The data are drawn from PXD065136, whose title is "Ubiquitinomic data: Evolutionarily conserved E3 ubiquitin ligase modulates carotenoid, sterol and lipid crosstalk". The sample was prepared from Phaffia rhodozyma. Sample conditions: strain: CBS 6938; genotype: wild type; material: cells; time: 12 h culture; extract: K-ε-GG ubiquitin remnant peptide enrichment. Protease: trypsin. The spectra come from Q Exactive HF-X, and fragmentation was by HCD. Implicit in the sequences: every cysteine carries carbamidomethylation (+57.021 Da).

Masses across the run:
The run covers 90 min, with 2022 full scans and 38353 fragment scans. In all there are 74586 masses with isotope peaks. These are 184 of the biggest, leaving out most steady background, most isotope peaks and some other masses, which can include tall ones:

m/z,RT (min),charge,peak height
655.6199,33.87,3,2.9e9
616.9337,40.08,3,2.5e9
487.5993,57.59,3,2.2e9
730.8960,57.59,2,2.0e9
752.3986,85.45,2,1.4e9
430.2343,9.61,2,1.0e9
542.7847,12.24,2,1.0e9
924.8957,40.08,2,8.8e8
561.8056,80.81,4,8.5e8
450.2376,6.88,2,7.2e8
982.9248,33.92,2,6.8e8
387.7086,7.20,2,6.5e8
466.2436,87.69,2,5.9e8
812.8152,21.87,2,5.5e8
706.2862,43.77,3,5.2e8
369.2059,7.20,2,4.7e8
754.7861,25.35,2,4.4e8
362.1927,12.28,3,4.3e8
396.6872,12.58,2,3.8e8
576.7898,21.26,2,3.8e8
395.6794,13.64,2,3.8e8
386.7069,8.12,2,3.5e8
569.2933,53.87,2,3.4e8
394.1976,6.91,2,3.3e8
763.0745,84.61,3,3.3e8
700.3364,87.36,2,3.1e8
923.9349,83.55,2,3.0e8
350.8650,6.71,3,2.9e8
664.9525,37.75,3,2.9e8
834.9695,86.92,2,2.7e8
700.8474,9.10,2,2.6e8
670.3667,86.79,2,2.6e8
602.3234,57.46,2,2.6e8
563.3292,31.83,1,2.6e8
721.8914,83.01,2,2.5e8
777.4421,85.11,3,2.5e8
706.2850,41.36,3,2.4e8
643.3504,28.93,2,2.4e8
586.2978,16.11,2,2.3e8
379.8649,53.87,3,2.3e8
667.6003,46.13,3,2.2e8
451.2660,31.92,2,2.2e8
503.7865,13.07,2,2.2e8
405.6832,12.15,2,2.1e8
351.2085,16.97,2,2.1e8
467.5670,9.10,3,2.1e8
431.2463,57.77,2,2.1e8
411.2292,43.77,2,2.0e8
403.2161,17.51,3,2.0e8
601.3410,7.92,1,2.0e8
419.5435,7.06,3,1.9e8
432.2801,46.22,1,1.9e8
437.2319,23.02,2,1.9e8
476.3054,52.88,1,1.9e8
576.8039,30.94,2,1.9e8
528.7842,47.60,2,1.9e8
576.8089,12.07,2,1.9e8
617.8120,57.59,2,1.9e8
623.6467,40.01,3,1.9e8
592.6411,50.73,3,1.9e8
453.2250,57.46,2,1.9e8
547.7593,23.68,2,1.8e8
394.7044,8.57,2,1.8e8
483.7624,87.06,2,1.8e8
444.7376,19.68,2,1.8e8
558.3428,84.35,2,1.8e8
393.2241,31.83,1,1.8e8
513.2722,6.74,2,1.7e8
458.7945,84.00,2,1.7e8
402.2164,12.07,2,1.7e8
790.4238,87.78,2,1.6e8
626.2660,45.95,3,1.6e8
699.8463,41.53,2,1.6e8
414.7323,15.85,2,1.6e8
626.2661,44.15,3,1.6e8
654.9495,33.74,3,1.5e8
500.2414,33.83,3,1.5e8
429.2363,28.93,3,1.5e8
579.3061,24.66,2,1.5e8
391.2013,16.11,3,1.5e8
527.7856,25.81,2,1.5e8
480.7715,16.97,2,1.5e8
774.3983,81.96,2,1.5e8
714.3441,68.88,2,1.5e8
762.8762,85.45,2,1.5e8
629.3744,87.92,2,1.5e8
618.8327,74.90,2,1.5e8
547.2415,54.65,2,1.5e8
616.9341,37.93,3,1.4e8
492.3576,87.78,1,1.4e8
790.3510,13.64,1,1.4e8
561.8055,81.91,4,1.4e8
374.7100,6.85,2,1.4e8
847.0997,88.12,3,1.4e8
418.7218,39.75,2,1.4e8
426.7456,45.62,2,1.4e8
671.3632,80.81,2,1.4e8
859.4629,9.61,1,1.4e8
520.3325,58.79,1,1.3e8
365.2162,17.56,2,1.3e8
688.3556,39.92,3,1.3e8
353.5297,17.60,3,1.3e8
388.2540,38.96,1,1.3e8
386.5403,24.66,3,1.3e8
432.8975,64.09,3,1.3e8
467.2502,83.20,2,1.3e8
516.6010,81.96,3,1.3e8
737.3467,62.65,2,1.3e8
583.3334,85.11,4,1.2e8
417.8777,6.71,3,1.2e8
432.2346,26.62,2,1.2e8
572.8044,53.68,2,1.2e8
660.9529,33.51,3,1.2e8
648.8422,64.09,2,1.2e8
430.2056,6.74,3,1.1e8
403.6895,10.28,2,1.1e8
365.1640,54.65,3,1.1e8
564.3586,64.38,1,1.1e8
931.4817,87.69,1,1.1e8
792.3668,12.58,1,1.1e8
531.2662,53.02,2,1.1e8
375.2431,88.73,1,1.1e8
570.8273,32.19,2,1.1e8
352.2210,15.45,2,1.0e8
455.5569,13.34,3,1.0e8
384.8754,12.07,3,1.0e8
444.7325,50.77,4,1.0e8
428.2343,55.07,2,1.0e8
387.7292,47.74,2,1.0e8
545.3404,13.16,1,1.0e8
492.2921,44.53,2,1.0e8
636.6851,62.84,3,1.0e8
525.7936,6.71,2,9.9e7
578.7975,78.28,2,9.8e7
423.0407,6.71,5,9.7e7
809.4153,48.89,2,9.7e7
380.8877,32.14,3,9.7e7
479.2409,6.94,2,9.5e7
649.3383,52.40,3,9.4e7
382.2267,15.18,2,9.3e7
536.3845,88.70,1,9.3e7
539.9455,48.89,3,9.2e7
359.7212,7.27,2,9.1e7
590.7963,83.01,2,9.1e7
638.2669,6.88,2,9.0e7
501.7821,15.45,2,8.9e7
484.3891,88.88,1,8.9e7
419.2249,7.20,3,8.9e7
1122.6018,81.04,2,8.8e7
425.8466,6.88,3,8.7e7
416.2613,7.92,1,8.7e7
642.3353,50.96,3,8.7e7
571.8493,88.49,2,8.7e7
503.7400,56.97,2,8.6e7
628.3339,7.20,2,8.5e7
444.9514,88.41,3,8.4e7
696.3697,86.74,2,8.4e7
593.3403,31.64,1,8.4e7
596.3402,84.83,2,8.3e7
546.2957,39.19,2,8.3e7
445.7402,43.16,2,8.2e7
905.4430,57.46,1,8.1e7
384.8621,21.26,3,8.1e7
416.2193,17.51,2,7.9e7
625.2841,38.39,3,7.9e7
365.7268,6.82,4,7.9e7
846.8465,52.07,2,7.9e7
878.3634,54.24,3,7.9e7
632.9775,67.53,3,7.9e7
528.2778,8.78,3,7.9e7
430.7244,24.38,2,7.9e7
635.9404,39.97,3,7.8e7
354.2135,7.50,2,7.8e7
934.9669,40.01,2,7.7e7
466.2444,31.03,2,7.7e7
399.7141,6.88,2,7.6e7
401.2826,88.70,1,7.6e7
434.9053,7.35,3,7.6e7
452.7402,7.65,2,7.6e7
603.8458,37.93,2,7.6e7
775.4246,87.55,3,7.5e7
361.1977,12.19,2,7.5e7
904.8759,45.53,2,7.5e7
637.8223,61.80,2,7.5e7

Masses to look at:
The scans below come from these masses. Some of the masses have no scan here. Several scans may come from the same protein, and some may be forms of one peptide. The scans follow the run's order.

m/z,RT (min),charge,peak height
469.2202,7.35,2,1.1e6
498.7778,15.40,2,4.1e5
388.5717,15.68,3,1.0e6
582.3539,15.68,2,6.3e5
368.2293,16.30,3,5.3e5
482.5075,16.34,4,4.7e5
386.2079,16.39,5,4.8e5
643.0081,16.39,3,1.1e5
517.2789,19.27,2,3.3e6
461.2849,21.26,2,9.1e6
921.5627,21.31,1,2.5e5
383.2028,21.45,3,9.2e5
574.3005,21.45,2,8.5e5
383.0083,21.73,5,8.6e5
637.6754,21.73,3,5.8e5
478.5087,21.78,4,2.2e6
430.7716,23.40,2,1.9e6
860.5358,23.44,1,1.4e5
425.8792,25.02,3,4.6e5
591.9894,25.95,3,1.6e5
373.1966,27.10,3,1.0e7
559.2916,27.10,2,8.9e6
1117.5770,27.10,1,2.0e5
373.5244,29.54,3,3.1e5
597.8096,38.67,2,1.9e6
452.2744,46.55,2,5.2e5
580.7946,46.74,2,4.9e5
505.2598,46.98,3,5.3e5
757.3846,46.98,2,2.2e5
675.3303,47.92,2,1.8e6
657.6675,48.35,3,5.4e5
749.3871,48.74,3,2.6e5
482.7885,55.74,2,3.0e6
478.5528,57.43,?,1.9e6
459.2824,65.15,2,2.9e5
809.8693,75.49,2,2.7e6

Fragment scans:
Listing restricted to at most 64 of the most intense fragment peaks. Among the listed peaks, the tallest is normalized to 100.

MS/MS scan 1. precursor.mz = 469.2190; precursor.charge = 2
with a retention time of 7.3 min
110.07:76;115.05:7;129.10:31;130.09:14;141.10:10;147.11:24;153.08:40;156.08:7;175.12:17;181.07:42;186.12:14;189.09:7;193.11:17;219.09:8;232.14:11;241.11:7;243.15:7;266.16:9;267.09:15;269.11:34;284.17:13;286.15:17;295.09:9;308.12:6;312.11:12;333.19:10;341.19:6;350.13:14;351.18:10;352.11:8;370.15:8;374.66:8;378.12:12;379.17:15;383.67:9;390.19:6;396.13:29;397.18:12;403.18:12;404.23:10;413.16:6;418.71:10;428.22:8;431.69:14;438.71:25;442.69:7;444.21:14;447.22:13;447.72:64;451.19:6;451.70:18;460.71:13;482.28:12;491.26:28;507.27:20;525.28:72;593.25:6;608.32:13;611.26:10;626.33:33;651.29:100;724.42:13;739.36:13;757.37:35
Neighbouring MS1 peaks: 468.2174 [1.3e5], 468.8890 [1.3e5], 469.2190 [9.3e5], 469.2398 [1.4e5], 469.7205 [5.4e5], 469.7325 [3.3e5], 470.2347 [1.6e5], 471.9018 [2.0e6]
Peak labels:
* 147.11 = y1 +K
* 284.17 = y2 +H
* 341.19 = y3 +G
* 428.22 = y4 +S
* 525.28 = y5 +P
* 626.33 = y6 +T
* 757.37 = y7 +M
* 181.07 = b1 +[Carbamyl]-H
* 312.11 = b2 +M
* 413.16 = b3 +T
* 129.10 = y1-H2O
* 130.09 = y1-NH3
* 266.16 = y2-H2O
* 507.27 = y5-H2O
* 608.32 = y6-H2O
* 739.36 = y7-H2O
* 153.08 = a1
* 460.71 = precursor-NH3²⁺
* 379.17 = internal PSGH
* 110.07 = H immonium
Proposed sequence: [Carbamyl]-HMTPSGHK [0.90]
From: 60s ribosomal protein l32 (A0A0F7SUB6, Phaffia rhodozyma)

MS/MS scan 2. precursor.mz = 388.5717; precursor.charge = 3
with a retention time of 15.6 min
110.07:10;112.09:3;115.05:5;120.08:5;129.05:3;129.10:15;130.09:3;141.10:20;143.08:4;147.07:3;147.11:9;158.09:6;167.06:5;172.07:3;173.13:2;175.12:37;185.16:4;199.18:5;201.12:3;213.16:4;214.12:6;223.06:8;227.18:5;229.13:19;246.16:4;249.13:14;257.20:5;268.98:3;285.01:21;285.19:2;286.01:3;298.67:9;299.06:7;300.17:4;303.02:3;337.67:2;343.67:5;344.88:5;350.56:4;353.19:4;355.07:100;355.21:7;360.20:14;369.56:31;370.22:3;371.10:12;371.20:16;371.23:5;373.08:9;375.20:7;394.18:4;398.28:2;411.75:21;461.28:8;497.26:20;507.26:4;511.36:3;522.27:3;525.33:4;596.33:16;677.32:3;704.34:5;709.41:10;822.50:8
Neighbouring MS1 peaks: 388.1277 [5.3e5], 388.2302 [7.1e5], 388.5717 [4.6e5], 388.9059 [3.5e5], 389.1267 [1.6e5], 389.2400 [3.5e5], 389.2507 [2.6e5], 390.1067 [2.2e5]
Peak labels:
* 175.12 = y1 +R
* 246.16 = y2 +A
* 360.20 = y3 +N
* 497.26 = y4 +H
* 249.13 = y4²⁺
* 596.33 = y5 +V
* 298.67 = y5²⁺
* 709.41 = y6 +L
* 355.21 = y6²⁺
* 822.50 = y7 +L
* 411.75 = y7²⁺
* 461.28 = y8²⁺ +V
* 158.09 = y1-NH3
* 229.13 = y2-NH3
* 110.07 = H immonium
* 112.09 = R-NH3 immonium
Proposed sequence: K[GG]VLLVHNAR [0.99]
From: 60s ribosomal protein l32 (A0A0F7SUB6, Phaffia rhodozyma)

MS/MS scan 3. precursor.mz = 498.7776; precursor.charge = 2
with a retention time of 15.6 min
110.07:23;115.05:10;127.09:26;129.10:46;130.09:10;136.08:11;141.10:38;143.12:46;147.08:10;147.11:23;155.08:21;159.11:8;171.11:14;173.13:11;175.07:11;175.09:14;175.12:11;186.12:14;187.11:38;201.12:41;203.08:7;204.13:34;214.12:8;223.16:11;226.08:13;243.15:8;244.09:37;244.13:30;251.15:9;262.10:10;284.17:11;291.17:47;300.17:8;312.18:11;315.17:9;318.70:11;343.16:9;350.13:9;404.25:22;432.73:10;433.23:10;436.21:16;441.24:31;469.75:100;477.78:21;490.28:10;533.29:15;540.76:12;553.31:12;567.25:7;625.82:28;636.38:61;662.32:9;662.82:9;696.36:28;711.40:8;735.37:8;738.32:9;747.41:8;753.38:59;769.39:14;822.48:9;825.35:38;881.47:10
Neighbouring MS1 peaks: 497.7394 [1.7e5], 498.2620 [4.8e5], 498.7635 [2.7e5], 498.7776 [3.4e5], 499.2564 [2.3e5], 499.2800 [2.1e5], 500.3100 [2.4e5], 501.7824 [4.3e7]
Peak labels:
* 147.11 = y1 +K
* 284.17 = y2 +H
* 636.38 = y6
* 318.70 = y6²⁺
* 822.48 = y8 +SV
* 175.07 = b2 +SS
* 262.10 = b3 +S
* 129.10 = y1-H2O
* 130.09 = y1-NH3
* 244.09 = b3-H2O
* 343.16 = b4-H2O
* 147.08 = a2
* 110.07 = H immonium
Proposed sequence: SSSVPLAAHK [0.70]
From: Exosomal 3'-5' exoribonuclease complex, subunit Rrp44/Dis3 (A0A0F7SED1, Phaffia rhodozyma), if the peptide is right

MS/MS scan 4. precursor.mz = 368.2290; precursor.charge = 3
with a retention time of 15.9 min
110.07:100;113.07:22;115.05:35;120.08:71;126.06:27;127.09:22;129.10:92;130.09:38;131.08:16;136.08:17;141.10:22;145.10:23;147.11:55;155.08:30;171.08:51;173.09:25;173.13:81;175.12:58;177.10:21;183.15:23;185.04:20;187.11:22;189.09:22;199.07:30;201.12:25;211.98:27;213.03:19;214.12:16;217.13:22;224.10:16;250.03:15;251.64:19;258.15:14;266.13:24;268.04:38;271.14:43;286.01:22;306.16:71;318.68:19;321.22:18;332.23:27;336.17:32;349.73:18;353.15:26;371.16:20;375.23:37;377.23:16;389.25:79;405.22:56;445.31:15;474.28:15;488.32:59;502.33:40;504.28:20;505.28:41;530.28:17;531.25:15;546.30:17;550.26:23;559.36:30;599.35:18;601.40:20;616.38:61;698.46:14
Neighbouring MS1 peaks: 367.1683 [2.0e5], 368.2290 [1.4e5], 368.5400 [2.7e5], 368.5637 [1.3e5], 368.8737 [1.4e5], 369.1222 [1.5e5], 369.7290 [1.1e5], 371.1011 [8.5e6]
Peak labels:
* 147.11 = y1 +K
* 389.25 = y2 +K[GG]
* 488.32 = y3 +V
* 601.40 = y4 +I
* 698.46 = y5 +P
* 349.73 = y5²⁺
* 306.16 = b3 +PAH
* 405.22 = b4 +V
* 251.64 = b5²⁺ +P
* 129.10 = y1-H2O
* 130.09 = y1-NH3
* 141.10 = a2
* 377.23 = a4
* 110.07 = H immonium
Proposed sequence: PAHVPIVK[GG]K [0.99]
From: 60s ribosomal protein l32 (A0A0F7SUB6, Phaffia rhodozyma)

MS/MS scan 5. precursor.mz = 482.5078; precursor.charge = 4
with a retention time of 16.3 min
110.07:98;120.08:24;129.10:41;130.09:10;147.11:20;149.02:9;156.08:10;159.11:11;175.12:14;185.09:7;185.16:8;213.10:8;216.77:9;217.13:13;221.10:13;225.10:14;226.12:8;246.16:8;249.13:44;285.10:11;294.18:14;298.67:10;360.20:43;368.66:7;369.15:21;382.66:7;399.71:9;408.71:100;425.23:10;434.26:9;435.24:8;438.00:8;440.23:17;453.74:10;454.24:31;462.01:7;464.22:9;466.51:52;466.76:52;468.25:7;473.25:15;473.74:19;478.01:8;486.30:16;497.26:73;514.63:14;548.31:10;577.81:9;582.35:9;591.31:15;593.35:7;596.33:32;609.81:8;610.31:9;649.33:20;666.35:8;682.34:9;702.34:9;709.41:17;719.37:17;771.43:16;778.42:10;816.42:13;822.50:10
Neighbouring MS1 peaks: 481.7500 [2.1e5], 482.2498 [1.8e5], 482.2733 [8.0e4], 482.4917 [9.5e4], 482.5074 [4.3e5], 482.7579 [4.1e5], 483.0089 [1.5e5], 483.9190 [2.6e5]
Against scan 2, this peptide measures about 763.31 Da heavier. Shared peaks include that scan's y2, y3, y4, y4²⁺, y5, y5²⁺, y6 and y7.
Peak labels:
* 175.12 = y1 +R
* 246.16 = y2 +A
* 360.20 = y3 +N
* 497.26 = y4 +H
* 249.13 = y4²⁺
* 596.33 = y5 +V
* 298.67 = y5²⁺
* 709.41 = y6 +L
* 822.50 = y7 +L
* 582.35 = y9²⁺ +K[GG]V
* 434.26 = y10³⁺ +H
* 771.43 = y13²⁺ +PSG
* 514.63 = y13³⁺
* 548.31 = y14³⁺ +T
* 285.10 = b2 +HM[Oxidation]
* 382.66 = b7²⁺
* 609.81 = b10²⁺ +K[GG]VL
* 666.35 = b11²⁺ +L
* 221.10 = b2-CH4SO
* 466.51 = precursor-CH4SO⁴⁺
* 478.01 = precursor-H2O⁴⁺
* 110.07 = H immonium
* 466.76 = precursor-CH4SO⁴⁺ isotope
* 610.31 = b10²⁺ isotope
Proposed sequence: HM[Oxidation]TPSGHK[GG]VLLVHNAR [0.99]
From: 60s ribosomal protein l32 (A0A0F7SUB6, Phaffia rhodozyma)

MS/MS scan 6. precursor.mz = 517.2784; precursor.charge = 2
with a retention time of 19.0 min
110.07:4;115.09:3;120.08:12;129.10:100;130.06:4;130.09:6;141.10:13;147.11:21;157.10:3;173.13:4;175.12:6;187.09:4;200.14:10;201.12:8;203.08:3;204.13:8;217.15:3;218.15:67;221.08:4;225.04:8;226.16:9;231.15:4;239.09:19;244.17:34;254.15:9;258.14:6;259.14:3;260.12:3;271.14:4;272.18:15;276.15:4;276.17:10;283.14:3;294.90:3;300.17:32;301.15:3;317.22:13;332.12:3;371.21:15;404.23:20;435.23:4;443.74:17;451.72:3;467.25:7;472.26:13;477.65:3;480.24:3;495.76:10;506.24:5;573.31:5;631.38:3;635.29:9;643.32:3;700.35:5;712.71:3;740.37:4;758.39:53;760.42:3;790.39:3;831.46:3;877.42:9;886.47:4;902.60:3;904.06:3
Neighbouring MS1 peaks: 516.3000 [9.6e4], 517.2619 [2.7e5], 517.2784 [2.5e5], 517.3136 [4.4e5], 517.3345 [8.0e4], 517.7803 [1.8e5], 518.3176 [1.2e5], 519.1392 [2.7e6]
Peak labels:
* 147.11 = y1 +K
* 244.17 = y2 +P
* 472.26 = y4 +PM
* 573.31 = y5 +T
* 758.39 = y7 +GQ
* 886.47 = y8 +K
* 443.74 = y8²⁺
* 276.17 = b2 +FK
* 790.39 = b7
* 129.10 = y1-H2O
* 130.09 = y1-NH3
* 226.16 = y2-H2O
* 740.37 = y7-H2O
* 435.23 = y8-NH3²⁺
* 259.14 = b2-NH3
* 120.08 = F immonium
Proposed sequence: FKGQTPMPK [0.99]
From: 60s ribosomal protein l32 (A0A0F7SUB6, Phaffia rhodozyma)

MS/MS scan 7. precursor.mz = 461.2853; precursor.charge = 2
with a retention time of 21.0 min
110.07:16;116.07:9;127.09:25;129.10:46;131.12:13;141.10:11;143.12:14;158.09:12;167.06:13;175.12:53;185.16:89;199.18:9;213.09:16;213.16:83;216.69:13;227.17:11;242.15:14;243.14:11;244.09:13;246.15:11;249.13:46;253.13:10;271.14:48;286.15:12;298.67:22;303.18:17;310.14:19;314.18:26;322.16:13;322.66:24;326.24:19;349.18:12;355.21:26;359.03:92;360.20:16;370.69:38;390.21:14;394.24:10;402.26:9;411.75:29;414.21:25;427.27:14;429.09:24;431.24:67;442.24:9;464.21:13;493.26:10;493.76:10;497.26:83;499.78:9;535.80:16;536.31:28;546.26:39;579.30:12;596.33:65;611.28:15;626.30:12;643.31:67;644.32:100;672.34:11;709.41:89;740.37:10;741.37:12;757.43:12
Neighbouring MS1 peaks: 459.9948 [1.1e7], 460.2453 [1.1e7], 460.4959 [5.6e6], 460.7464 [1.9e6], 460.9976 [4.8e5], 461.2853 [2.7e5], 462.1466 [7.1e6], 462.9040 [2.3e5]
Compared with scan 2, this peptide measures about 242.14 Da lighter. The peaks in common include scan 2's y3, y4, y4²⁺, y5, y5²⁺, y6, y6²⁺ and y7²⁺.
Peak labels:
* 175.12 = y1 +R
* 246.15 = y2 +A
* 360.20 = y3 +N
* 497.26 = y4 +H
* 249.13 = y4²⁺
* 596.33 = y5 +V
* 298.67 = y5²⁺
* 709.41 = y6 +L
* 355.21 = y6²⁺
* 411.75 = y7²⁺ +L
* 213.16 = b2 +VL
* 326.24 = b3 +L
* 158.09 = y1-NH3
* 579.30 = y5-NH3
* 185.16 = a2
* 110.07 = H immonium
Proposed sequence: VLLVHNAR [0.99]
From: 60s ribosomal protein l32 (A0A0F7SUB6, Phaffia rhodozyma)

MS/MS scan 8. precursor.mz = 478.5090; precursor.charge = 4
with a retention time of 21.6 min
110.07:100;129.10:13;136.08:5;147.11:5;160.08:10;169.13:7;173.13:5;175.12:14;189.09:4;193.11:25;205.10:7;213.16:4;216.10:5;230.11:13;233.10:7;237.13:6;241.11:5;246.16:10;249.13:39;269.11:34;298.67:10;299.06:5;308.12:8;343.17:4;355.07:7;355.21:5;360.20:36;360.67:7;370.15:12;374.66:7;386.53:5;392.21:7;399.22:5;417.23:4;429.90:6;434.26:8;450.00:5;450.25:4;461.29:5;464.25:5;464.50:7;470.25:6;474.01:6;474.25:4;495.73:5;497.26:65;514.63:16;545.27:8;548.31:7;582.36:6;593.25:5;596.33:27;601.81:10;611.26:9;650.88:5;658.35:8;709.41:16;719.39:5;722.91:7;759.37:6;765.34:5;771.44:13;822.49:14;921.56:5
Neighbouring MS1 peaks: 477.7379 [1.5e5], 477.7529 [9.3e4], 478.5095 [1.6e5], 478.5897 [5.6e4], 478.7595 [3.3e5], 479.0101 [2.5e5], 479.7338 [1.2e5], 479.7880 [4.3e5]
Relative to scan 5, this peptide measures about 16.00 Da lighter. The peaks in common include scan 5's y5²⁺, y6, y7, y9²⁺, y10³⁺, y13²⁺, y13³⁺ and y14³⁺. Shifted by that mass, divided by the ion's charge: that scan's b2 to 269.11, b7²⁺ to 374.66, b10²⁺ to 601.81, b11²⁺ to 658.35.
Peak labels:
* 175.12 = y1 +R
* 246.16 = y2 +A
* 360.20 = y3 +N
* 497.26 = y4 +H
* 249.13 = y4²⁺
* 596.33 = y5 +V
* 298.67 = y5²⁺
* 709.41 = y6 +L
* 355.21 = y6²⁺
* 822.49 = y7 +L
* 921.56 = y8 +V
* 461.29 = y8²⁺
* 582.36 = y9²⁺ +K[GG]
* 650.88 = y10²⁺ +H
* 434.26 = y10³⁺
* 722.91 = y12²⁺ +SG
* 771.44 = y13²⁺ +P
* 514.63 = y13³⁺
* 548.31 = y14³⁺ +T
* 269.11 = b2 +HM
* 370.15 = b3 +T
* 611.26 = b6 +PSG
* 374.66 = b7²⁺ +H
* 495.73 = b8²⁺ +K[GG]
* 545.27 = b9²⁺ +V
* 601.81 = b10²⁺ +L
* 658.35 = b11²⁺ +L
* 343.17 = y3-NH3
* 593.25 = b6-H2O
* 241.11 = a2
* 474.01 = precursor-H2O⁴⁺
* 474.25 = precursor-NH3⁴⁺
* 205.10 = internal MT-CO
* 213.16 = internal VL
* 233.10 = internal MT
* 237.13 = internal VH
* 110.07 = H immonium
Proposed sequence: HMTPSGHK[GG]VLLVHNAR [0.99]
From: 60s ribosomal protein l32 (A0A0F7SUB6, Phaffia rhodozyma)

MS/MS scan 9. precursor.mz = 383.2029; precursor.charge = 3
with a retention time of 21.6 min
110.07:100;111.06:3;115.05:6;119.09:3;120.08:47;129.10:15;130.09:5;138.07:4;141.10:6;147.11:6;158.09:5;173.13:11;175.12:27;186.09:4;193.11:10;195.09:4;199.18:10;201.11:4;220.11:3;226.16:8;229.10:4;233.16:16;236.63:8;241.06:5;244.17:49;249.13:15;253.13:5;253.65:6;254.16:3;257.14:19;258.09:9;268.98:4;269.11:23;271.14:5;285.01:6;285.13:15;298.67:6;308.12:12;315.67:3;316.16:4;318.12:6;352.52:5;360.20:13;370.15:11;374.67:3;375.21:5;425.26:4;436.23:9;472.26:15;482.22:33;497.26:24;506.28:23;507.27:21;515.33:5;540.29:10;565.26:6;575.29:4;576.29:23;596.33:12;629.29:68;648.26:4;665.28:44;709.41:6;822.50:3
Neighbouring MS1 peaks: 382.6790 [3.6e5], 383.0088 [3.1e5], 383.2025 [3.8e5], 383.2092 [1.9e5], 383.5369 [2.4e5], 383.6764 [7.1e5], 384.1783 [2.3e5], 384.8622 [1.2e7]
Relative to scan 6, the neutral mass is about 114.04 Da heavier. The peaks in common include that scan's y1, y2 and y4.
Peak labels:
* 147.11 = y1 +K
* 244.17 = y2 +P
* 375.21 = y3 +M
* 472.26 = y4 +P
* 236.63 = y4²⁺
* 575.29 = b4
* 129.10 = y1-H2O
* 130.09 = y1-NH3
* 226.16 = y2-H2O
* 120.08 = F immonium
Proposed sequence: FK[GG]GQTPMPK [0.99]
From: 60s ribosomal protein l32 (A0A0F7SUB6, Phaffia rhodozyma)

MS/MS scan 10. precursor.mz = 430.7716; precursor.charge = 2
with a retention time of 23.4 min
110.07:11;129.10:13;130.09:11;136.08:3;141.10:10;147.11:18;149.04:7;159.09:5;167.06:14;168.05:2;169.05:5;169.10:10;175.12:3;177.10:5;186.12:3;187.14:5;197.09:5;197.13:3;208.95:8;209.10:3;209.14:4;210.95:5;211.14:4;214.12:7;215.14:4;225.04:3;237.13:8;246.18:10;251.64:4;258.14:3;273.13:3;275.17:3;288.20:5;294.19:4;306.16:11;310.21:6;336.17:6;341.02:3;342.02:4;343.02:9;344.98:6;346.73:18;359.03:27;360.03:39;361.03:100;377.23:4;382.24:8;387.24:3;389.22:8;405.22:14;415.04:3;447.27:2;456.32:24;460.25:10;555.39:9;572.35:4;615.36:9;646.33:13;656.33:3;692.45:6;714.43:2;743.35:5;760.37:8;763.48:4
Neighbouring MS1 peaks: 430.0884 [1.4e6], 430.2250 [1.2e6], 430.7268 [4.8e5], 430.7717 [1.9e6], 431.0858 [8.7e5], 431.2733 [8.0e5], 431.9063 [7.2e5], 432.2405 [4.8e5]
Compared with scan 4, the neutral mass is about 242.14 Da lighter. The peaks in common include that scan's b3, b4, b5²⁺ and y1. Moved by the same mass: scan 4's y3 to 246.18 (y2 here), y5 to 456.32 (y4 here).
Peak labels:
* 147.11 = y1 +K
* 246.18 = y2 +V
* 456.32 = y4 +PI
* 555.39 = y5 +V
* 692.45 = y6 +H
* 346.73 = y6²⁺
* 763.48 = y7 +A
* 382.24 = y7²⁺
* 169.10 = b2 +PA
* 306.16 = b3 +H
* 405.22 = b4 +V
* 251.64 = b5²⁺ +P
* 615.36 = b6 +I
* 714.43 = b7 +V
* 129.10 = y1-H2O
* 130.09 = y1-NH3
* 141.10 = a2
* 377.23 = a4
* 310.21 = internal VPI
* 447.27 = internal HVPI
* 110.07 = H immonium
Proposed sequence: PAHVPIVK [0.99]
From: 60s ribosomal protein l32 (A0A0F7SUB6, Phaffia rhodozyma)
Likely interfering peptide: VNWANQK [z=2] - b2 214.12, y2 275.17, y3 389.22, y4 460.25, y5 646.33, y6 760.37

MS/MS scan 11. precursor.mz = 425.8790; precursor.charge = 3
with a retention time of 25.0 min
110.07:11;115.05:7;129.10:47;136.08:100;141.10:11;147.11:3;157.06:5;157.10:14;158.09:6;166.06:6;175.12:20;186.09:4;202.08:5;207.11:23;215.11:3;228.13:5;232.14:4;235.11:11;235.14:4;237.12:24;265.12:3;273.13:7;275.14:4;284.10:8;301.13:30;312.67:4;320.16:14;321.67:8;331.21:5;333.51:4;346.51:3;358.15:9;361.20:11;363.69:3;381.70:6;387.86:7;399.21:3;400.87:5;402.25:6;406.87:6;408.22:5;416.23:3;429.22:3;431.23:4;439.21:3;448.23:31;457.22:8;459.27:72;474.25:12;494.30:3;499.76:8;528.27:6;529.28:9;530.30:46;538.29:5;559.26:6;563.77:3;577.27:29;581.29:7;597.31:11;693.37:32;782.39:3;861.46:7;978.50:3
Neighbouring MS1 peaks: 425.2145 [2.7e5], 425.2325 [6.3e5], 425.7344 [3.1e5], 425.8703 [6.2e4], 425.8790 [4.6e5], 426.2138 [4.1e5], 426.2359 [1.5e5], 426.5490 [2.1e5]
Peak labels:
* 175.12 = y1 +R
* 361.20 = y2 +W
* 448.23 = y3 +S
* 577.27 = y4 +E
* 301.13 = b2 +YH
* 358.15 = b3 +G
* 457.22 = b4 +V
* 158.09 = y1-NH3
* 559.26 = y4-H2O
* 439.21 = b4-H2O
* 273.13 = a2
* 429.22 = a4
* 528.27 = internal GVK[GG]E
* 110.07 = H immonium
* 136.08 = Y immonium
Proposed sequence: YHGVK[GG]ESWR [0.99]
From: 60s ribosomal protein l32 (A0A0F7SUB6, Phaffia rhodozyma)

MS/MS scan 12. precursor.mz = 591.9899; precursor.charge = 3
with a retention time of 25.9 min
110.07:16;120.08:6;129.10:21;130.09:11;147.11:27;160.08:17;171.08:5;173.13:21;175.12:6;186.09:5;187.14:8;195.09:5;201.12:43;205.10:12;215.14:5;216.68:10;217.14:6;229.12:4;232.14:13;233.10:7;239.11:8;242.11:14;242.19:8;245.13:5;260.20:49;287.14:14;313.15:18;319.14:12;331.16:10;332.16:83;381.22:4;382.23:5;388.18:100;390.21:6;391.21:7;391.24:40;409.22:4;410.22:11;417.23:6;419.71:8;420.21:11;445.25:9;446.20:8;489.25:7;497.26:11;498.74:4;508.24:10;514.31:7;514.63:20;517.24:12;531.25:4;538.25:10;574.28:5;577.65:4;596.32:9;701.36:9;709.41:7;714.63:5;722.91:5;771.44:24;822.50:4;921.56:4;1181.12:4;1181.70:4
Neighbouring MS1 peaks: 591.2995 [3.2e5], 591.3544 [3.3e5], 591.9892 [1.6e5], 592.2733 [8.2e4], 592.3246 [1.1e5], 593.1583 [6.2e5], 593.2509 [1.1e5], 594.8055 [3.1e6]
Relative to scan 8, this peptide measures about 137.06 Da lighter. The peaks in common include scan 8's y4, y5, y6, y7, y8, y12²⁺, y13²⁺ and y13³⁺. Shifted by that mass: scan 8's b3 to 233.10 (b2 here).
Peak labels:
* 175.12 = y1 +R
* 497.26 = y4 +HNA
* 596.32 = y5 +V
* 709.41 = y6 +L
* 822.50 = y7 +L
* 921.56 = y8 +V
* 722.91 = y12²⁺
* 771.44 = y13²⁺ +P
* 514.63 = y13³⁺
* 233.10 = b2 +MT
* 205.10 = a2
* 110.07 = H immonium
Proposed sequence: MTPSGHK[GG]VLLVHNAR [0.90]
From: 60s ribosomal protein l32 (A0A0F7SUB6, Phaffia rhodozyma)

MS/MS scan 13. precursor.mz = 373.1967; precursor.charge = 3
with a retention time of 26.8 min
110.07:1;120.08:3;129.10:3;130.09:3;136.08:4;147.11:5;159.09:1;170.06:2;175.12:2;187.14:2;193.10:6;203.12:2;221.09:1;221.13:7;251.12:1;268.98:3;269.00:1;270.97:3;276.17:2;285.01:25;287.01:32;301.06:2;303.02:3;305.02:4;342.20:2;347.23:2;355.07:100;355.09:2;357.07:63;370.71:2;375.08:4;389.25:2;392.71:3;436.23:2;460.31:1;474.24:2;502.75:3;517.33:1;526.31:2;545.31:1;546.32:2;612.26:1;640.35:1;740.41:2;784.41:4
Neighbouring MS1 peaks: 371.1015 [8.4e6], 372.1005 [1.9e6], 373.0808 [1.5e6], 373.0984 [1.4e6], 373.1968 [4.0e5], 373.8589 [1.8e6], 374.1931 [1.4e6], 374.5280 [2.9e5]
Peak labels:
* 175.12 = y1 +R
* 276.17 = y2 +T
* 389.25 = y3 +L
* 526.31 = y4 +H
* 640.35 = y5 +N
* 784.41 = y7 +GS
* 392.71 = y7²⁺
* 474.24 = y8²⁺ +Y
* 502.75 = y9²⁺ +G
* 110.07 = H immonium
* 136.08 = Y immonium
Proposed sequence: IGYGSNHLTR [0.90]
From: 60s ribosomal protein l32 (A0A0F7SUB6, Phaffia rhodozyma)

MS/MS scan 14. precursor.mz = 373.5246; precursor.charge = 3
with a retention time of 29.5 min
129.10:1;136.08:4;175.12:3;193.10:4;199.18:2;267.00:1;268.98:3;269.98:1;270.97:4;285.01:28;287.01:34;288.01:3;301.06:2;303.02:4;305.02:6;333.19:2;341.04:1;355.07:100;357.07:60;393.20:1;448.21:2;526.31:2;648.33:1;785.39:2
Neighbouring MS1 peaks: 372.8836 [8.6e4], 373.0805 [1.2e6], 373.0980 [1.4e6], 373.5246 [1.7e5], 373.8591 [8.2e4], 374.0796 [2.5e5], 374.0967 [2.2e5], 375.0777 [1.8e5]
Compared with scan 13, the neutral mass is about 0.98 Da heavier. Shared peaks include that scan's y1 and y4. Moved by the same mass, divided by the ion's charge: that scan's y7 to 785.39, y7²⁺ to 393.20.
Peak labels:
* 175.12 = y1 +R
* 526.31 = y4 +HLT
* 785.39 = y7 +GSN[Deamidated]
* 393.20 = y7²⁺
* 136.08 = Y immonium
Proposed sequence: IGYGSN[Deamidated]HLTR [0.55]
From: 60s ribosomal protein l32 (A0A0F7SUB6, Phaffia rhodozyma), if the peptide is right

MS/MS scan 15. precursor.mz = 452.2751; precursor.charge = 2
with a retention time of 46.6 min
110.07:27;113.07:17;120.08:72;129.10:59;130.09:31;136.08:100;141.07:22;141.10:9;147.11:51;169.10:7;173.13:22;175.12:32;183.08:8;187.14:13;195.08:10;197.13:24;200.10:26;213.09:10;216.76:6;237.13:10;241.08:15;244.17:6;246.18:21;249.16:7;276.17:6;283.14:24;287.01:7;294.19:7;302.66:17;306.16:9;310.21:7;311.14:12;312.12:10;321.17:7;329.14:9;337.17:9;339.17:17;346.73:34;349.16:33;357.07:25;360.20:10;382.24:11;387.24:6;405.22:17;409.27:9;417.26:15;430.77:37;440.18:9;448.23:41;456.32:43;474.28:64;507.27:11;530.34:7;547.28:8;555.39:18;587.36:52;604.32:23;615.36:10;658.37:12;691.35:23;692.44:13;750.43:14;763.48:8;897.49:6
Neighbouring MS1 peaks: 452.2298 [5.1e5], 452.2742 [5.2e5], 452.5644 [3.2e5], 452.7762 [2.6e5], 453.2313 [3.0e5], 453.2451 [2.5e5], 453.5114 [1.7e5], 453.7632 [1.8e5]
Compared with scan 10, this peptide measures about 43.01 Da heavier. Recurring here: that scan's y1, y2, y4, y5, y6, y6²⁺, y7 and y7²⁺. Moved by the same mass: that scan's b3 to 349.16, b4 to 448.23, b6 to 658.37.
Peak labels:
* 147.11 = y1 +K
* 246.18 = y2 +V
* 456.32 = y4 +PI
* 555.39 = y5 +V
* 692.44 = y6 +H
* 346.73 = y6²⁺
* 763.48 = y7 +A
* 382.24 = y7²⁺
* 141.07 = b1 +[Carbamyl]-P
* 349.16 = b3 +AH
* 448.23 = b4 +V
* 658.37 = b6 +PI
* 129.10 = y1-H2O
* 130.09 = y1-NH3
* 113.07 = a1
* 321.17 = a3
* 310.21 = internal VPI
* 405.22 = internal AHVP
* 110.07 = H immonium
Proposed sequence: [Carbamyl]-PAHVPIVK [0.85]
From: 60s ribosomal protein l32 (A0A0F7SUB6, Phaffia rhodozyma)

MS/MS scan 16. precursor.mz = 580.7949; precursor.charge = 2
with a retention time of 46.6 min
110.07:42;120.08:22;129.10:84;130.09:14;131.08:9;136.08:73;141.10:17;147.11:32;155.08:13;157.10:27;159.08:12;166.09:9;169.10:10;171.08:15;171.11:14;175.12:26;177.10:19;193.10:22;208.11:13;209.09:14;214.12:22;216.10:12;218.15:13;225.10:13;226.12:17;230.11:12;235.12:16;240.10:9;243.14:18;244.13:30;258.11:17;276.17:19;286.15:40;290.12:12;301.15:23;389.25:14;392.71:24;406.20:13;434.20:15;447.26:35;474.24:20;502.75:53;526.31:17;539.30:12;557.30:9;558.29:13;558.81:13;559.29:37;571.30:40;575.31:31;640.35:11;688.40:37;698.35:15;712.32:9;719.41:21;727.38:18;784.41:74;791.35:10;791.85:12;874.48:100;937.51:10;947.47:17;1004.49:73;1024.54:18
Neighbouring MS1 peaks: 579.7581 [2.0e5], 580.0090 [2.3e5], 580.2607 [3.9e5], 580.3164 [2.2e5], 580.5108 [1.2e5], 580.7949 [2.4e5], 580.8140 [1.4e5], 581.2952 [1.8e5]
Against scan 13, this peptide measures about 43.01 Da heavier. The peaks in common include that scan's y2, y3, y4, y5, y7, y7²⁺, y8²⁺ and y9²⁺.
Peak labels:
* 175.12 = y1 +R
* 276.17 = y2 +T
* 389.25 = y3 +L
* 526.31 = y4 +H
* 640.35 = y5 +N
* 727.38 = y6 +S
* 784.41 = y7 +G
* 392.71 = y7²⁺
* 947.47 = y8 +Y
* 474.24 = y8²⁺
* 1004.49 = y9 +G
* 502.75 = y9²⁺
* 157.10 = b1 +[Carbamyl]-I
* 214.12 = b2 +G
* 434.20 = b4 +YG
* 129.10 = a1
* 110.07 = H immonium
* 136.08 = Y immonium
Proposed sequence: [Carbamyl]-IGYGSNHLTR [0.90]
From: 60s ribosomal protein l32 (A0A0F7SUB6, Phaffia rhodozyma)

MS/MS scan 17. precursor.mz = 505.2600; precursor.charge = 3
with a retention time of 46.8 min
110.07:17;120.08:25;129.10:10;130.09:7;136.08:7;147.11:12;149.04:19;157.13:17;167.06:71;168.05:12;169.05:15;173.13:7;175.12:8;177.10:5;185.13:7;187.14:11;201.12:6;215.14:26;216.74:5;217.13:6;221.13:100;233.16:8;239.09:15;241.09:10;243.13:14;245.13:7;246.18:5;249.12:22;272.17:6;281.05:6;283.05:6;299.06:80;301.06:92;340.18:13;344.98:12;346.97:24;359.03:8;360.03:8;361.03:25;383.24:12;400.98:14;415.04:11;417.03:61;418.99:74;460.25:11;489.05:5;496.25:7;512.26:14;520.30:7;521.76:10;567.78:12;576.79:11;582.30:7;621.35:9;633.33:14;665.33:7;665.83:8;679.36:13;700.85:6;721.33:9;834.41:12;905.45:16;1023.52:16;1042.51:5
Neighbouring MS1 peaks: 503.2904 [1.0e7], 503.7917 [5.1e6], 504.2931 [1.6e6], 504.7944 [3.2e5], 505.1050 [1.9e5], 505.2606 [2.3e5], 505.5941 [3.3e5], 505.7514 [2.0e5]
Peak labels:
* 147.11 = y1 +K
* 246.18 = y2 +V
* 383.24 = y3 +H
* 520.30 = y4 +H
* 621.35 = y5 +T
* 1023.52 = y9
* 512.26 = y9²⁺
* 576.79 = y10²⁺ +E
* 633.33 = y11²⁺ +L
* 249.12 = b2 +TF
* 129.10 = y1-H2O
* 130.09 = y1-NH3
* 567.78 = y10-H2O²⁺
* 221.13 = a2
* 110.07 = H immonium
* 120.08 = F immonium
Proposed sequence: TFLESDSLTHHVK [0.99]
From: Membrane coat complex Retromer, subunit VPS5/SNX1, Sorting nexins, and related PX domain-containing proteins (A0A0F7SHN5, Phaffia rhodozyma)

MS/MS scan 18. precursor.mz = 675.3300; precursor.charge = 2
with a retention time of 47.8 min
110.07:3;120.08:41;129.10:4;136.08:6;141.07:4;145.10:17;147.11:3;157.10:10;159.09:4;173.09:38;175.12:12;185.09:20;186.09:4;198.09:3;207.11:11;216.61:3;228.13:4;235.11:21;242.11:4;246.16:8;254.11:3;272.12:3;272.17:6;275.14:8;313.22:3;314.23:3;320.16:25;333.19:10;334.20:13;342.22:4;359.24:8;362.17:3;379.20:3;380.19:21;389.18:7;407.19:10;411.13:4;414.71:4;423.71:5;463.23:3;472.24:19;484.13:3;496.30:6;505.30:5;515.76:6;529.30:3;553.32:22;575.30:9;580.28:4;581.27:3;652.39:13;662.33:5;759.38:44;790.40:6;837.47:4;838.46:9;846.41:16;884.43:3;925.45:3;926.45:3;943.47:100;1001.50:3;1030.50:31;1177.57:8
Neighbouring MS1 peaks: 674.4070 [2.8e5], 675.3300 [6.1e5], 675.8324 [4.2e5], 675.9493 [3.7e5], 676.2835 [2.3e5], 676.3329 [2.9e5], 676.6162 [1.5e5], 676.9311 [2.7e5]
Peak labels:
* 175.12 = y1 +R
* 246.16 = y2 +A
* 575.30 = y5 +PTM
* 662.33 = y6 +S
* 759.38 = y7 +P
* 380.19 = y7²⁺
* 846.41 = y8 +S
* 423.71 = y8²⁺
* 943.47 = y9 +P
* 472.24 = y9²⁺
* 1030.50 = y10 +S
* 515.76 = y10²⁺
* 1177.57 = y11 +F
* 173.09 = b2 +TA
* 320.16 = b3 +F
* 407.19 = b4 +S
* 414.71 = y8-H2O²⁺
* 925.45 = y9-H2O
* 926.45 = y9-NH3
* 463.23 = y9-H2O²⁺
* 580.28 = y11-H2O²⁺
* 389.18 = b4-H2O
* 145.10 = a2
* 379.20 = a4
* 157.10 = internal SP-CO
* 185.09 = internal SP
* 207.11 = internal FS-CO
* 235.11 = internal FS
* 254.11 = internal SPS-H2O
* 272.12 = internal SPS
* 120.08 = F immonium
Proposed sequence: TAFSPSPSPTMAR [0.99]
From: Exosomal 3'-5' exoribonuclease complex, subunit Rrp44/Dis3 (A0A0F7SED1, Phaffia rhodozyma)

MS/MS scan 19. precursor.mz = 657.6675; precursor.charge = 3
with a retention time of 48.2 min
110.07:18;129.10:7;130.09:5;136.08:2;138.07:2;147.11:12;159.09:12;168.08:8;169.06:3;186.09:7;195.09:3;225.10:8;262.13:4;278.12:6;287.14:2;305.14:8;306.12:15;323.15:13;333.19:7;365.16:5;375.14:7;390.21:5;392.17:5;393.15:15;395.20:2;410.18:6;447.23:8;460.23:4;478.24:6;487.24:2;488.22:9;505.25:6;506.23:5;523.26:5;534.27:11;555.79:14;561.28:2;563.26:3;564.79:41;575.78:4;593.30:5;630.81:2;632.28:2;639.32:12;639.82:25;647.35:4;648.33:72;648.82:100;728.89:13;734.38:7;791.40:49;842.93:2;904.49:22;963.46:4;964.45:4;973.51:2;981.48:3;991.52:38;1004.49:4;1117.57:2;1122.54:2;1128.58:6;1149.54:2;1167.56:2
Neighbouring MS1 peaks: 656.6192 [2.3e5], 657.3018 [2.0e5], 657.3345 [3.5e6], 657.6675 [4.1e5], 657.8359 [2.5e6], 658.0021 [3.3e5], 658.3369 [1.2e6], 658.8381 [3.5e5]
Peak labels:
* 1004.49 = y9
* 1117.57 = y10 +I
* 728.89 = y12²⁺ +PK[GG]
* 842.93 = y14²⁺ +PM
* 186.09 = b2 +GQ
* 287.14 = b3 +T
* 168.08 = b2-H2O
* 169.06 = b2-NH3
* 110.07 = H immonium
* 136.08 = Y immonium
Proposed sequence: GQTPMPK[GG]IGYGSNHLTR [0.75]; or SSSKPRSRSGSESSLGSFK [0.05]
From: 60s ribosomal protein l32 (A0A0F7SUB6, Phaffia rhodozyma), if the peptide is right

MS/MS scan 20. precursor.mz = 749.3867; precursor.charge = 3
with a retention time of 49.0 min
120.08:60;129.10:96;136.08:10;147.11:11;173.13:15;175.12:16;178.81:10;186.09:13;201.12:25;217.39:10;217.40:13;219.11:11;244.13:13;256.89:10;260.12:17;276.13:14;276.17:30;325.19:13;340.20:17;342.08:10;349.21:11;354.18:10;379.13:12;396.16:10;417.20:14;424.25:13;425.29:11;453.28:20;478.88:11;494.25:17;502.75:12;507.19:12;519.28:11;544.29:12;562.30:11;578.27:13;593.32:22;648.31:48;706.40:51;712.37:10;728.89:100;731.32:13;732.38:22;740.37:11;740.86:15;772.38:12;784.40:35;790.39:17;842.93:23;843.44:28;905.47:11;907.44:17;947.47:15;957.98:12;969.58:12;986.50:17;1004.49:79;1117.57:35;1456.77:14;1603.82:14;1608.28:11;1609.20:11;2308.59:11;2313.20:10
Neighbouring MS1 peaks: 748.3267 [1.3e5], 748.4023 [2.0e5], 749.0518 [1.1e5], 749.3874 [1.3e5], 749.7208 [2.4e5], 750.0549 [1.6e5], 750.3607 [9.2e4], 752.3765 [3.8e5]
Compared with scan 13, the neutral mass is about 1128.57 Da heavier. Shared peaks include that scan's y1, y7 and y9²⁺.
Peak labels:
* 175.12 = y1 +R
* 784.40 = y7
* 947.47 = y8 +Y
* 1004.49 = y9 +G
* 502.75 = y9²⁺
* 1117.57 = y10 +I
* 1456.77 = y12 +PK[GG]
* 728.89 = y12²⁺
* 842.93 = y14²⁺ +PM
* 276.17 = b2 +FK
* 562.30 = b5 +GQT
* 790.39 = b7 +PM
* 544.29 = b5-H2O
* 772.38 = b7-H2O
* 453.28 = internal PK[GG]I
* 120.08 = F immonium
* 136.08 = Y immonium
* 843.44 = y14²⁺ isotope
Proposed sequence: FKGQTPMPK[GG]IGYGSNHLTR [0.90]
From: 60s ribosomal protein l32 (A0A0F7SUB6, Phaffia rhodozyma)

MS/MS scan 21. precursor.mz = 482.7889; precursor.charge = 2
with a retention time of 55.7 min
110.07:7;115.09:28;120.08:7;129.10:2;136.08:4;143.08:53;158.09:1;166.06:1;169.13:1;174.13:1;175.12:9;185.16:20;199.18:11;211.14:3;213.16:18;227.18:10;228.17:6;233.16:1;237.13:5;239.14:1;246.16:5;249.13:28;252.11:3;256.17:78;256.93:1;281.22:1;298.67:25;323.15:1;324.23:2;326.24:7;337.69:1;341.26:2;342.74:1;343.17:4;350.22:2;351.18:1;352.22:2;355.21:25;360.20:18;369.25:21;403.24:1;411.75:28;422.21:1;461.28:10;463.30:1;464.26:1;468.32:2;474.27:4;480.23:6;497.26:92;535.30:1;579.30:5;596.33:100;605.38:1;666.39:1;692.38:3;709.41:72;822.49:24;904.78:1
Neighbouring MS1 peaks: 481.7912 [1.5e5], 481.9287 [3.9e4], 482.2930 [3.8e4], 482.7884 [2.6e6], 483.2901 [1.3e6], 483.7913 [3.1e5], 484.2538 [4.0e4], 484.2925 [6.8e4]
Compared with scan 7, the neutral mass is about 43.01 Da heavier. Shared peaks include scan 7's y3, y4, y4²⁺, y5, y5²⁺, y6, y6²⁺ and y7²⁺. Shifted by that mass: that scan's b2 to 256.17, b3 to 369.25.
Peak labels:
* 175.12 = y1 +R
* 246.16 = y2 +A
* 360.20 = y3 +N
* 497.26 = y4 +H
* 249.13 = y4²⁺
* 596.33 = y5 +V
* 298.67 = y5²⁺
* 709.41 = y6 +L
* 355.21 = y6²⁺
* 822.49 = y7 +L
* 411.75 = y7²⁺
* 143.08 = b1 +[Carbamyl]-V
* 256.17 = b2 +L
* 369.25 = b3 +L
* 468.32 = b4 +V
* 605.38 = b5 +H
* 158.09 = y1-NH3
* 343.17 = y3-NH3
* 480.23 = y4-NH3
* 579.30 = y5-NH3
* 692.38 = y6-NH3
* 403.24 = y7-NH3²⁺
* 115.09 = a1
* 228.17 = a2
* 341.26 = a3
* 474.27 = precursor-NH3²⁺
* 185.16 = internal LV-CO
* 199.18 = internal LL-CO
* 213.16 = internal LV
* 227.18 = internal LL
* 237.13 = internal VH
* 252.11 = internal HN
* 323.15 = internal HNA
* 326.24 = internal LLV
* 350.22 = internal LVH
* 351.18 = internal VHN
* 422.21 = internal VHNA
* 463.30 = internal LLVH
* 464.26 = internal LVHN
* 110.07 = H immonium
Proposed sequence: [Carbamyl]-VLLVHNAR [0.90]
From: 60s ribosomal protein l32 (A0A0F7SUB6, Phaffia rhodozyma)

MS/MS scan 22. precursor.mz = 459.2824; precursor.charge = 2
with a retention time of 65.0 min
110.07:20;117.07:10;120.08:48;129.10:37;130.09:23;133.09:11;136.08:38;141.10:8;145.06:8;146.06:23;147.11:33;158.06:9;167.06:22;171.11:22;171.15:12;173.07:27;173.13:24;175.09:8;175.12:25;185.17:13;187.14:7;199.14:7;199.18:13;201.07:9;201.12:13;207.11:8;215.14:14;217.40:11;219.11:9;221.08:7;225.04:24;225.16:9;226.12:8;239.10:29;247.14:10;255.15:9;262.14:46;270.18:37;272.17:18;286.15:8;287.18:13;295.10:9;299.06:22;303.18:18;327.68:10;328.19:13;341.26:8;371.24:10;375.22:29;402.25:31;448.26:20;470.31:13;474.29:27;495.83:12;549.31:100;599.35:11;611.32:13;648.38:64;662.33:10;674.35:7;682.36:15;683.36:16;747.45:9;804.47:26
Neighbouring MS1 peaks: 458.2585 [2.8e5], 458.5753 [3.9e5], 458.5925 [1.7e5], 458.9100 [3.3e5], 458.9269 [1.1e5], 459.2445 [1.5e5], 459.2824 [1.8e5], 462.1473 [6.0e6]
Peak labels:
* 175.12 = y1 +R
* 303.18 = y3 +AG
* 402.25 = y4 +V
* 549.31 = y5 +F
* 648.38 = y6 +V
* 747.45 = y7 +V
* 804.47 = y8 +G
* 171.11 = b2 +LG
* 270.18 = b3 +V
* 286.15 = y3-NH3
* 120.08 = F immonium
Proposed sequence: LGVVFVAGR [0.99]
From: Exosomal 3'-5' exoribonuclease complex, subunit Rrp44/Dis3 (A0A0F7SED1, Phaffia rhodozyma)

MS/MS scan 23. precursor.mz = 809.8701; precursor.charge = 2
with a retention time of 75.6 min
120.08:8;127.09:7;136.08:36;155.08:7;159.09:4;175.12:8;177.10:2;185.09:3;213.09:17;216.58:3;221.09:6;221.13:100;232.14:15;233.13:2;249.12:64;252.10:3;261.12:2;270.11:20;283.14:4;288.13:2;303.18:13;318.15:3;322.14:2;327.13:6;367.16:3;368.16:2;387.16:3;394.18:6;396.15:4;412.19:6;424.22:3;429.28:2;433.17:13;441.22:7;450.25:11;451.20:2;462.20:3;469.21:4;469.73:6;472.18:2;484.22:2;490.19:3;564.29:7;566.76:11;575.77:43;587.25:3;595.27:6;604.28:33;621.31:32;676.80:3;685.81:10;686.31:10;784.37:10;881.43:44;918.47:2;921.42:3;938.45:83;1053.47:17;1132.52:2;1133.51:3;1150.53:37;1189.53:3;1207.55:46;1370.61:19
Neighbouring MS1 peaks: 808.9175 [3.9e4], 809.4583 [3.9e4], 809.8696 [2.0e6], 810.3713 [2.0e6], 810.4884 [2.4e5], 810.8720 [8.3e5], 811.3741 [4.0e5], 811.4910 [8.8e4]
Peak labels:
* 175.12 = y1 +R
* 232.14 = y2 +G
* 303.18 = y3 +A
* 450.25 = y4 +F
* 564.29 = y5 +N
* 621.31 = y6 +G
* 784.37 = y7 +Y
* 881.43 = y8 +P
* 441.22 = y8²⁺
* 938.45 = y9 +G
* 469.73 = y9²⁺
* 1053.47 = y10 +D
* 1150.53 = y11 +P
* 575.77 = y11²⁺
* 1207.55 = y12 +G
* 604.28 = y12²⁺
* 1370.61 = y13 +Y
* 685.81 = y13²⁺
* 249.12 = b2 +TF
* 412.19 = b3 +Y
* 469.21 = b4 +G
* 921.42 = y9-NH3
* 1132.52 = y11-H2O
* 1133.51 = y11-NH3
* 566.76 = y11-H2O²⁺
* 1189.53 = y12-H2O
* 595.27 = y12-H2O²⁺
* 676.80 = y13-H2O²⁺
* 394.18 = b3-H2O
* 451.20 = b4-H2O
* 221.13 = a2
* 127.09 = internal GP-CO
* 155.08 = internal GP
* 185.09 = internal PD-CO
* 213.09 = internal PD
* 221.09 = internal YG
* 233.13 = internal PY-CO
* 261.12 = internal PY
* 270.11 = internal GPD
* 318.15 = internal YGP
* 327.13 = internal GPDG
* 368.16 = internal FYG
* 433.17 = internal YGPD
* 587.25 = internal PDGPYG
* 120.08 = F immonium
* 136.08 = Y immonium
* 686.31 = y13²⁺ isotope
Proposed sequence: TFYGPDGPYGNFAGR [0.99]
From: Damage response protein 1 (DAP1, A0A8K1C1Q9, Phaffia rhodozyma)

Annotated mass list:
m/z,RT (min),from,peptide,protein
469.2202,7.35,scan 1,[Carbamyl]-HMTPSGHK,60s ribosomal protein l32 (A0A0F7SUB6)
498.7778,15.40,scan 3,SSSVPLAAHK (uncertain),"Exosomal 3'-5' exoribonuclease complex, subunit Rrp44/Dis3 (A0A0F7SED1), if the peptide is right"
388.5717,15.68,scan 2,K[GG]VLLVHNAR,60s ribosomal protein l32 (A0A0F7SUB6)
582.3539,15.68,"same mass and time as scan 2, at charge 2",K[GG]VLLVHNAR,60s ribosomal protein l32 (A0A0F7SUB6)
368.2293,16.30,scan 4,PAHVPIVK[GG]K,60s ribosomal protein l32 (A0A0F7SUB6)
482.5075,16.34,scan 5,HM[Oxidation]TPSGHK[GG]VLLVHNAR,60s ribosomal protein l32 (A0A0F7SUB6)
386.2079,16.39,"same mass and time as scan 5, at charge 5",HM[Oxidation]TPSGHK[GG]VLLVHNAR,60s ribosomal protein l32 (A0A0F7SUB6)
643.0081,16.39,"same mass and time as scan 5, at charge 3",HM[Oxidation]TPSGHK[GG]VLLVHNAR,60s ribosomal protein l32 (A0A0F7SUB6)
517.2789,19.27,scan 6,FKGQTPMPK,60s ribosomal protein l32 (A0A0F7SUB6)
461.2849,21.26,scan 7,VLLVHNAR,60s ribosomal protein l32 (A0A0F7SUB6)
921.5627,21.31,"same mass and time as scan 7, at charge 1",VLLVHNAR,60s ribosomal protein l32 (A0A0F7SUB6)
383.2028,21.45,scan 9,FK[GG]GQTPMPK,60s ribosomal protein l32 (A0A0F7SUB6)
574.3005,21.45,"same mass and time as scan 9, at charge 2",FK[GG]GQTPMPK,60s ribosomal protein l32 (A0A0F7SUB6)
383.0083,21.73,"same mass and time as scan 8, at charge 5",HMTPSGHK[GG]VLLVHNAR,60s ribosomal protein l32 (A0A0F7SUB6)
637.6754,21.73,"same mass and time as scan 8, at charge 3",HMTPSGHK[GG]VLLVHNAR,60s ribosomal protein l32 (A0A0F7SUB6)
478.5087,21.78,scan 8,HMTPSGHK[GG]VLLVHNAR,60s ribosomal protein l32 (A0A0F7SUB6)
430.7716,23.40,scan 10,PAHVPIVK,60s ribosomal protein l32 (A0A0F7SUB6)
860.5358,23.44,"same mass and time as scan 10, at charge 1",PAHVPIVK,60s ribosomal protein l32 (A0A0F7SUB6)
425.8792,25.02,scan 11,YHGVK[GG]ESWR,60s ribosomal protein l32 (A0A0F7SUB6)
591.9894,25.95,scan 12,MTPSGHK[GG]VLLVHNAR,60s ribosomal protein l32 (A0A0F7SUB6)
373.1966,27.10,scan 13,IGYGSNHLTR,60s ribosomal protein l32 (A0A0F7SUB6)
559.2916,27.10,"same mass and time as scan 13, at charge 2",IGYGSNHLTR,60s ribosomal protein l32 (A0A0F7SUB6)
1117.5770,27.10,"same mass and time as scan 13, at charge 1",IGYGSNHLTR,60s ribosomal protein l32 (A0A0F7SUB6)
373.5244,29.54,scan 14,IGYGSN[Deamidated]HLTR (uncertain),"60s ribosomal protein l32 (A0A0F7SUB6), if the peptide is right"
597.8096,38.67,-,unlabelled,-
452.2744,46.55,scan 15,[Carbamyl]-PAHVPIVK,60s ribosomal protein l32 (A0A0F7SUB6)
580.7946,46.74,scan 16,[Carbamyl]-IGYGSNHLTR,60s ribosomal protein l32 (A0A0F7SUB6)
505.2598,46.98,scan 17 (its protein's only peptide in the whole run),TFLESDSLTHHVK,"Membrane coat complex Retromer, subunit VPS5/SNX1, Sorting nexins, and related PX domain-containing proteins (A0A0F7SHN5) (rests on one peptide)"
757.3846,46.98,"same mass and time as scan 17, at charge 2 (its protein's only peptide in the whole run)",TFLESDSLTHHVK,"Membrane coat complex Retromer, subunit VPS5/SNX1, Sorting nexins, and related PX domain-containing proteins (A0A0F7SHN5) (rests on one peptide)"
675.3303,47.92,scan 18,TAFSPSPSPTMAR,"Exosomal 3'-5' exoribonuclease complex, subunit Rrp44/Dis3 (A0A0F7SED1)"
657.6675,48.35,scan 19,GQTPMPK[GG]IGYGSNHLTR (uncertain),"60s ribosomal protein l32 (A0A0F7SUB6), if the peptide is right"
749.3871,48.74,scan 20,FKGQTPMPK[GG]IGYGSNHLTR,60s ribosomal protein l32 (A0A0F7SUB6)
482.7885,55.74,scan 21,[Carbamyl]-VLLVHNAR,60s ribosomal protein l32 (A0A0F7SUB6)
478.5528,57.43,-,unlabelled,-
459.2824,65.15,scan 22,LGVVFVAGR,"Exosomal 3'-5' exoribonuclease complex, subunit Rrp44/Dis3 (A0A0F7SED1)"
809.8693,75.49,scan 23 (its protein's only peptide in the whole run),TFYGPDGPYGNFAGR,DAP1 (rests on one peptide)

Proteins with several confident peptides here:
- Scans 1, 2, 4, 5, 6, 7, 8, 9, 10, 11, 12, 13, 15, 16, 20 and 21: 11 peptides of 60s ribosomal protein l32 (A0A0F7SUB6, Phaffia rhodozyma). These scans cover residues 2-10, 23-31 and 44-78 of its 128 residues. Scans 14 and 19 may belong here too.
- Scans 18 and 22: 2 peptides of Exosomal 3'-5' exoribonuclease complex, subunit Rrp44/Dis3 (A0A0F7SED1, Phaffia rhodozyma). These scans cover residues 876-884 and 1005-1017 of its 1090 residues. Scan 3 may belong here too.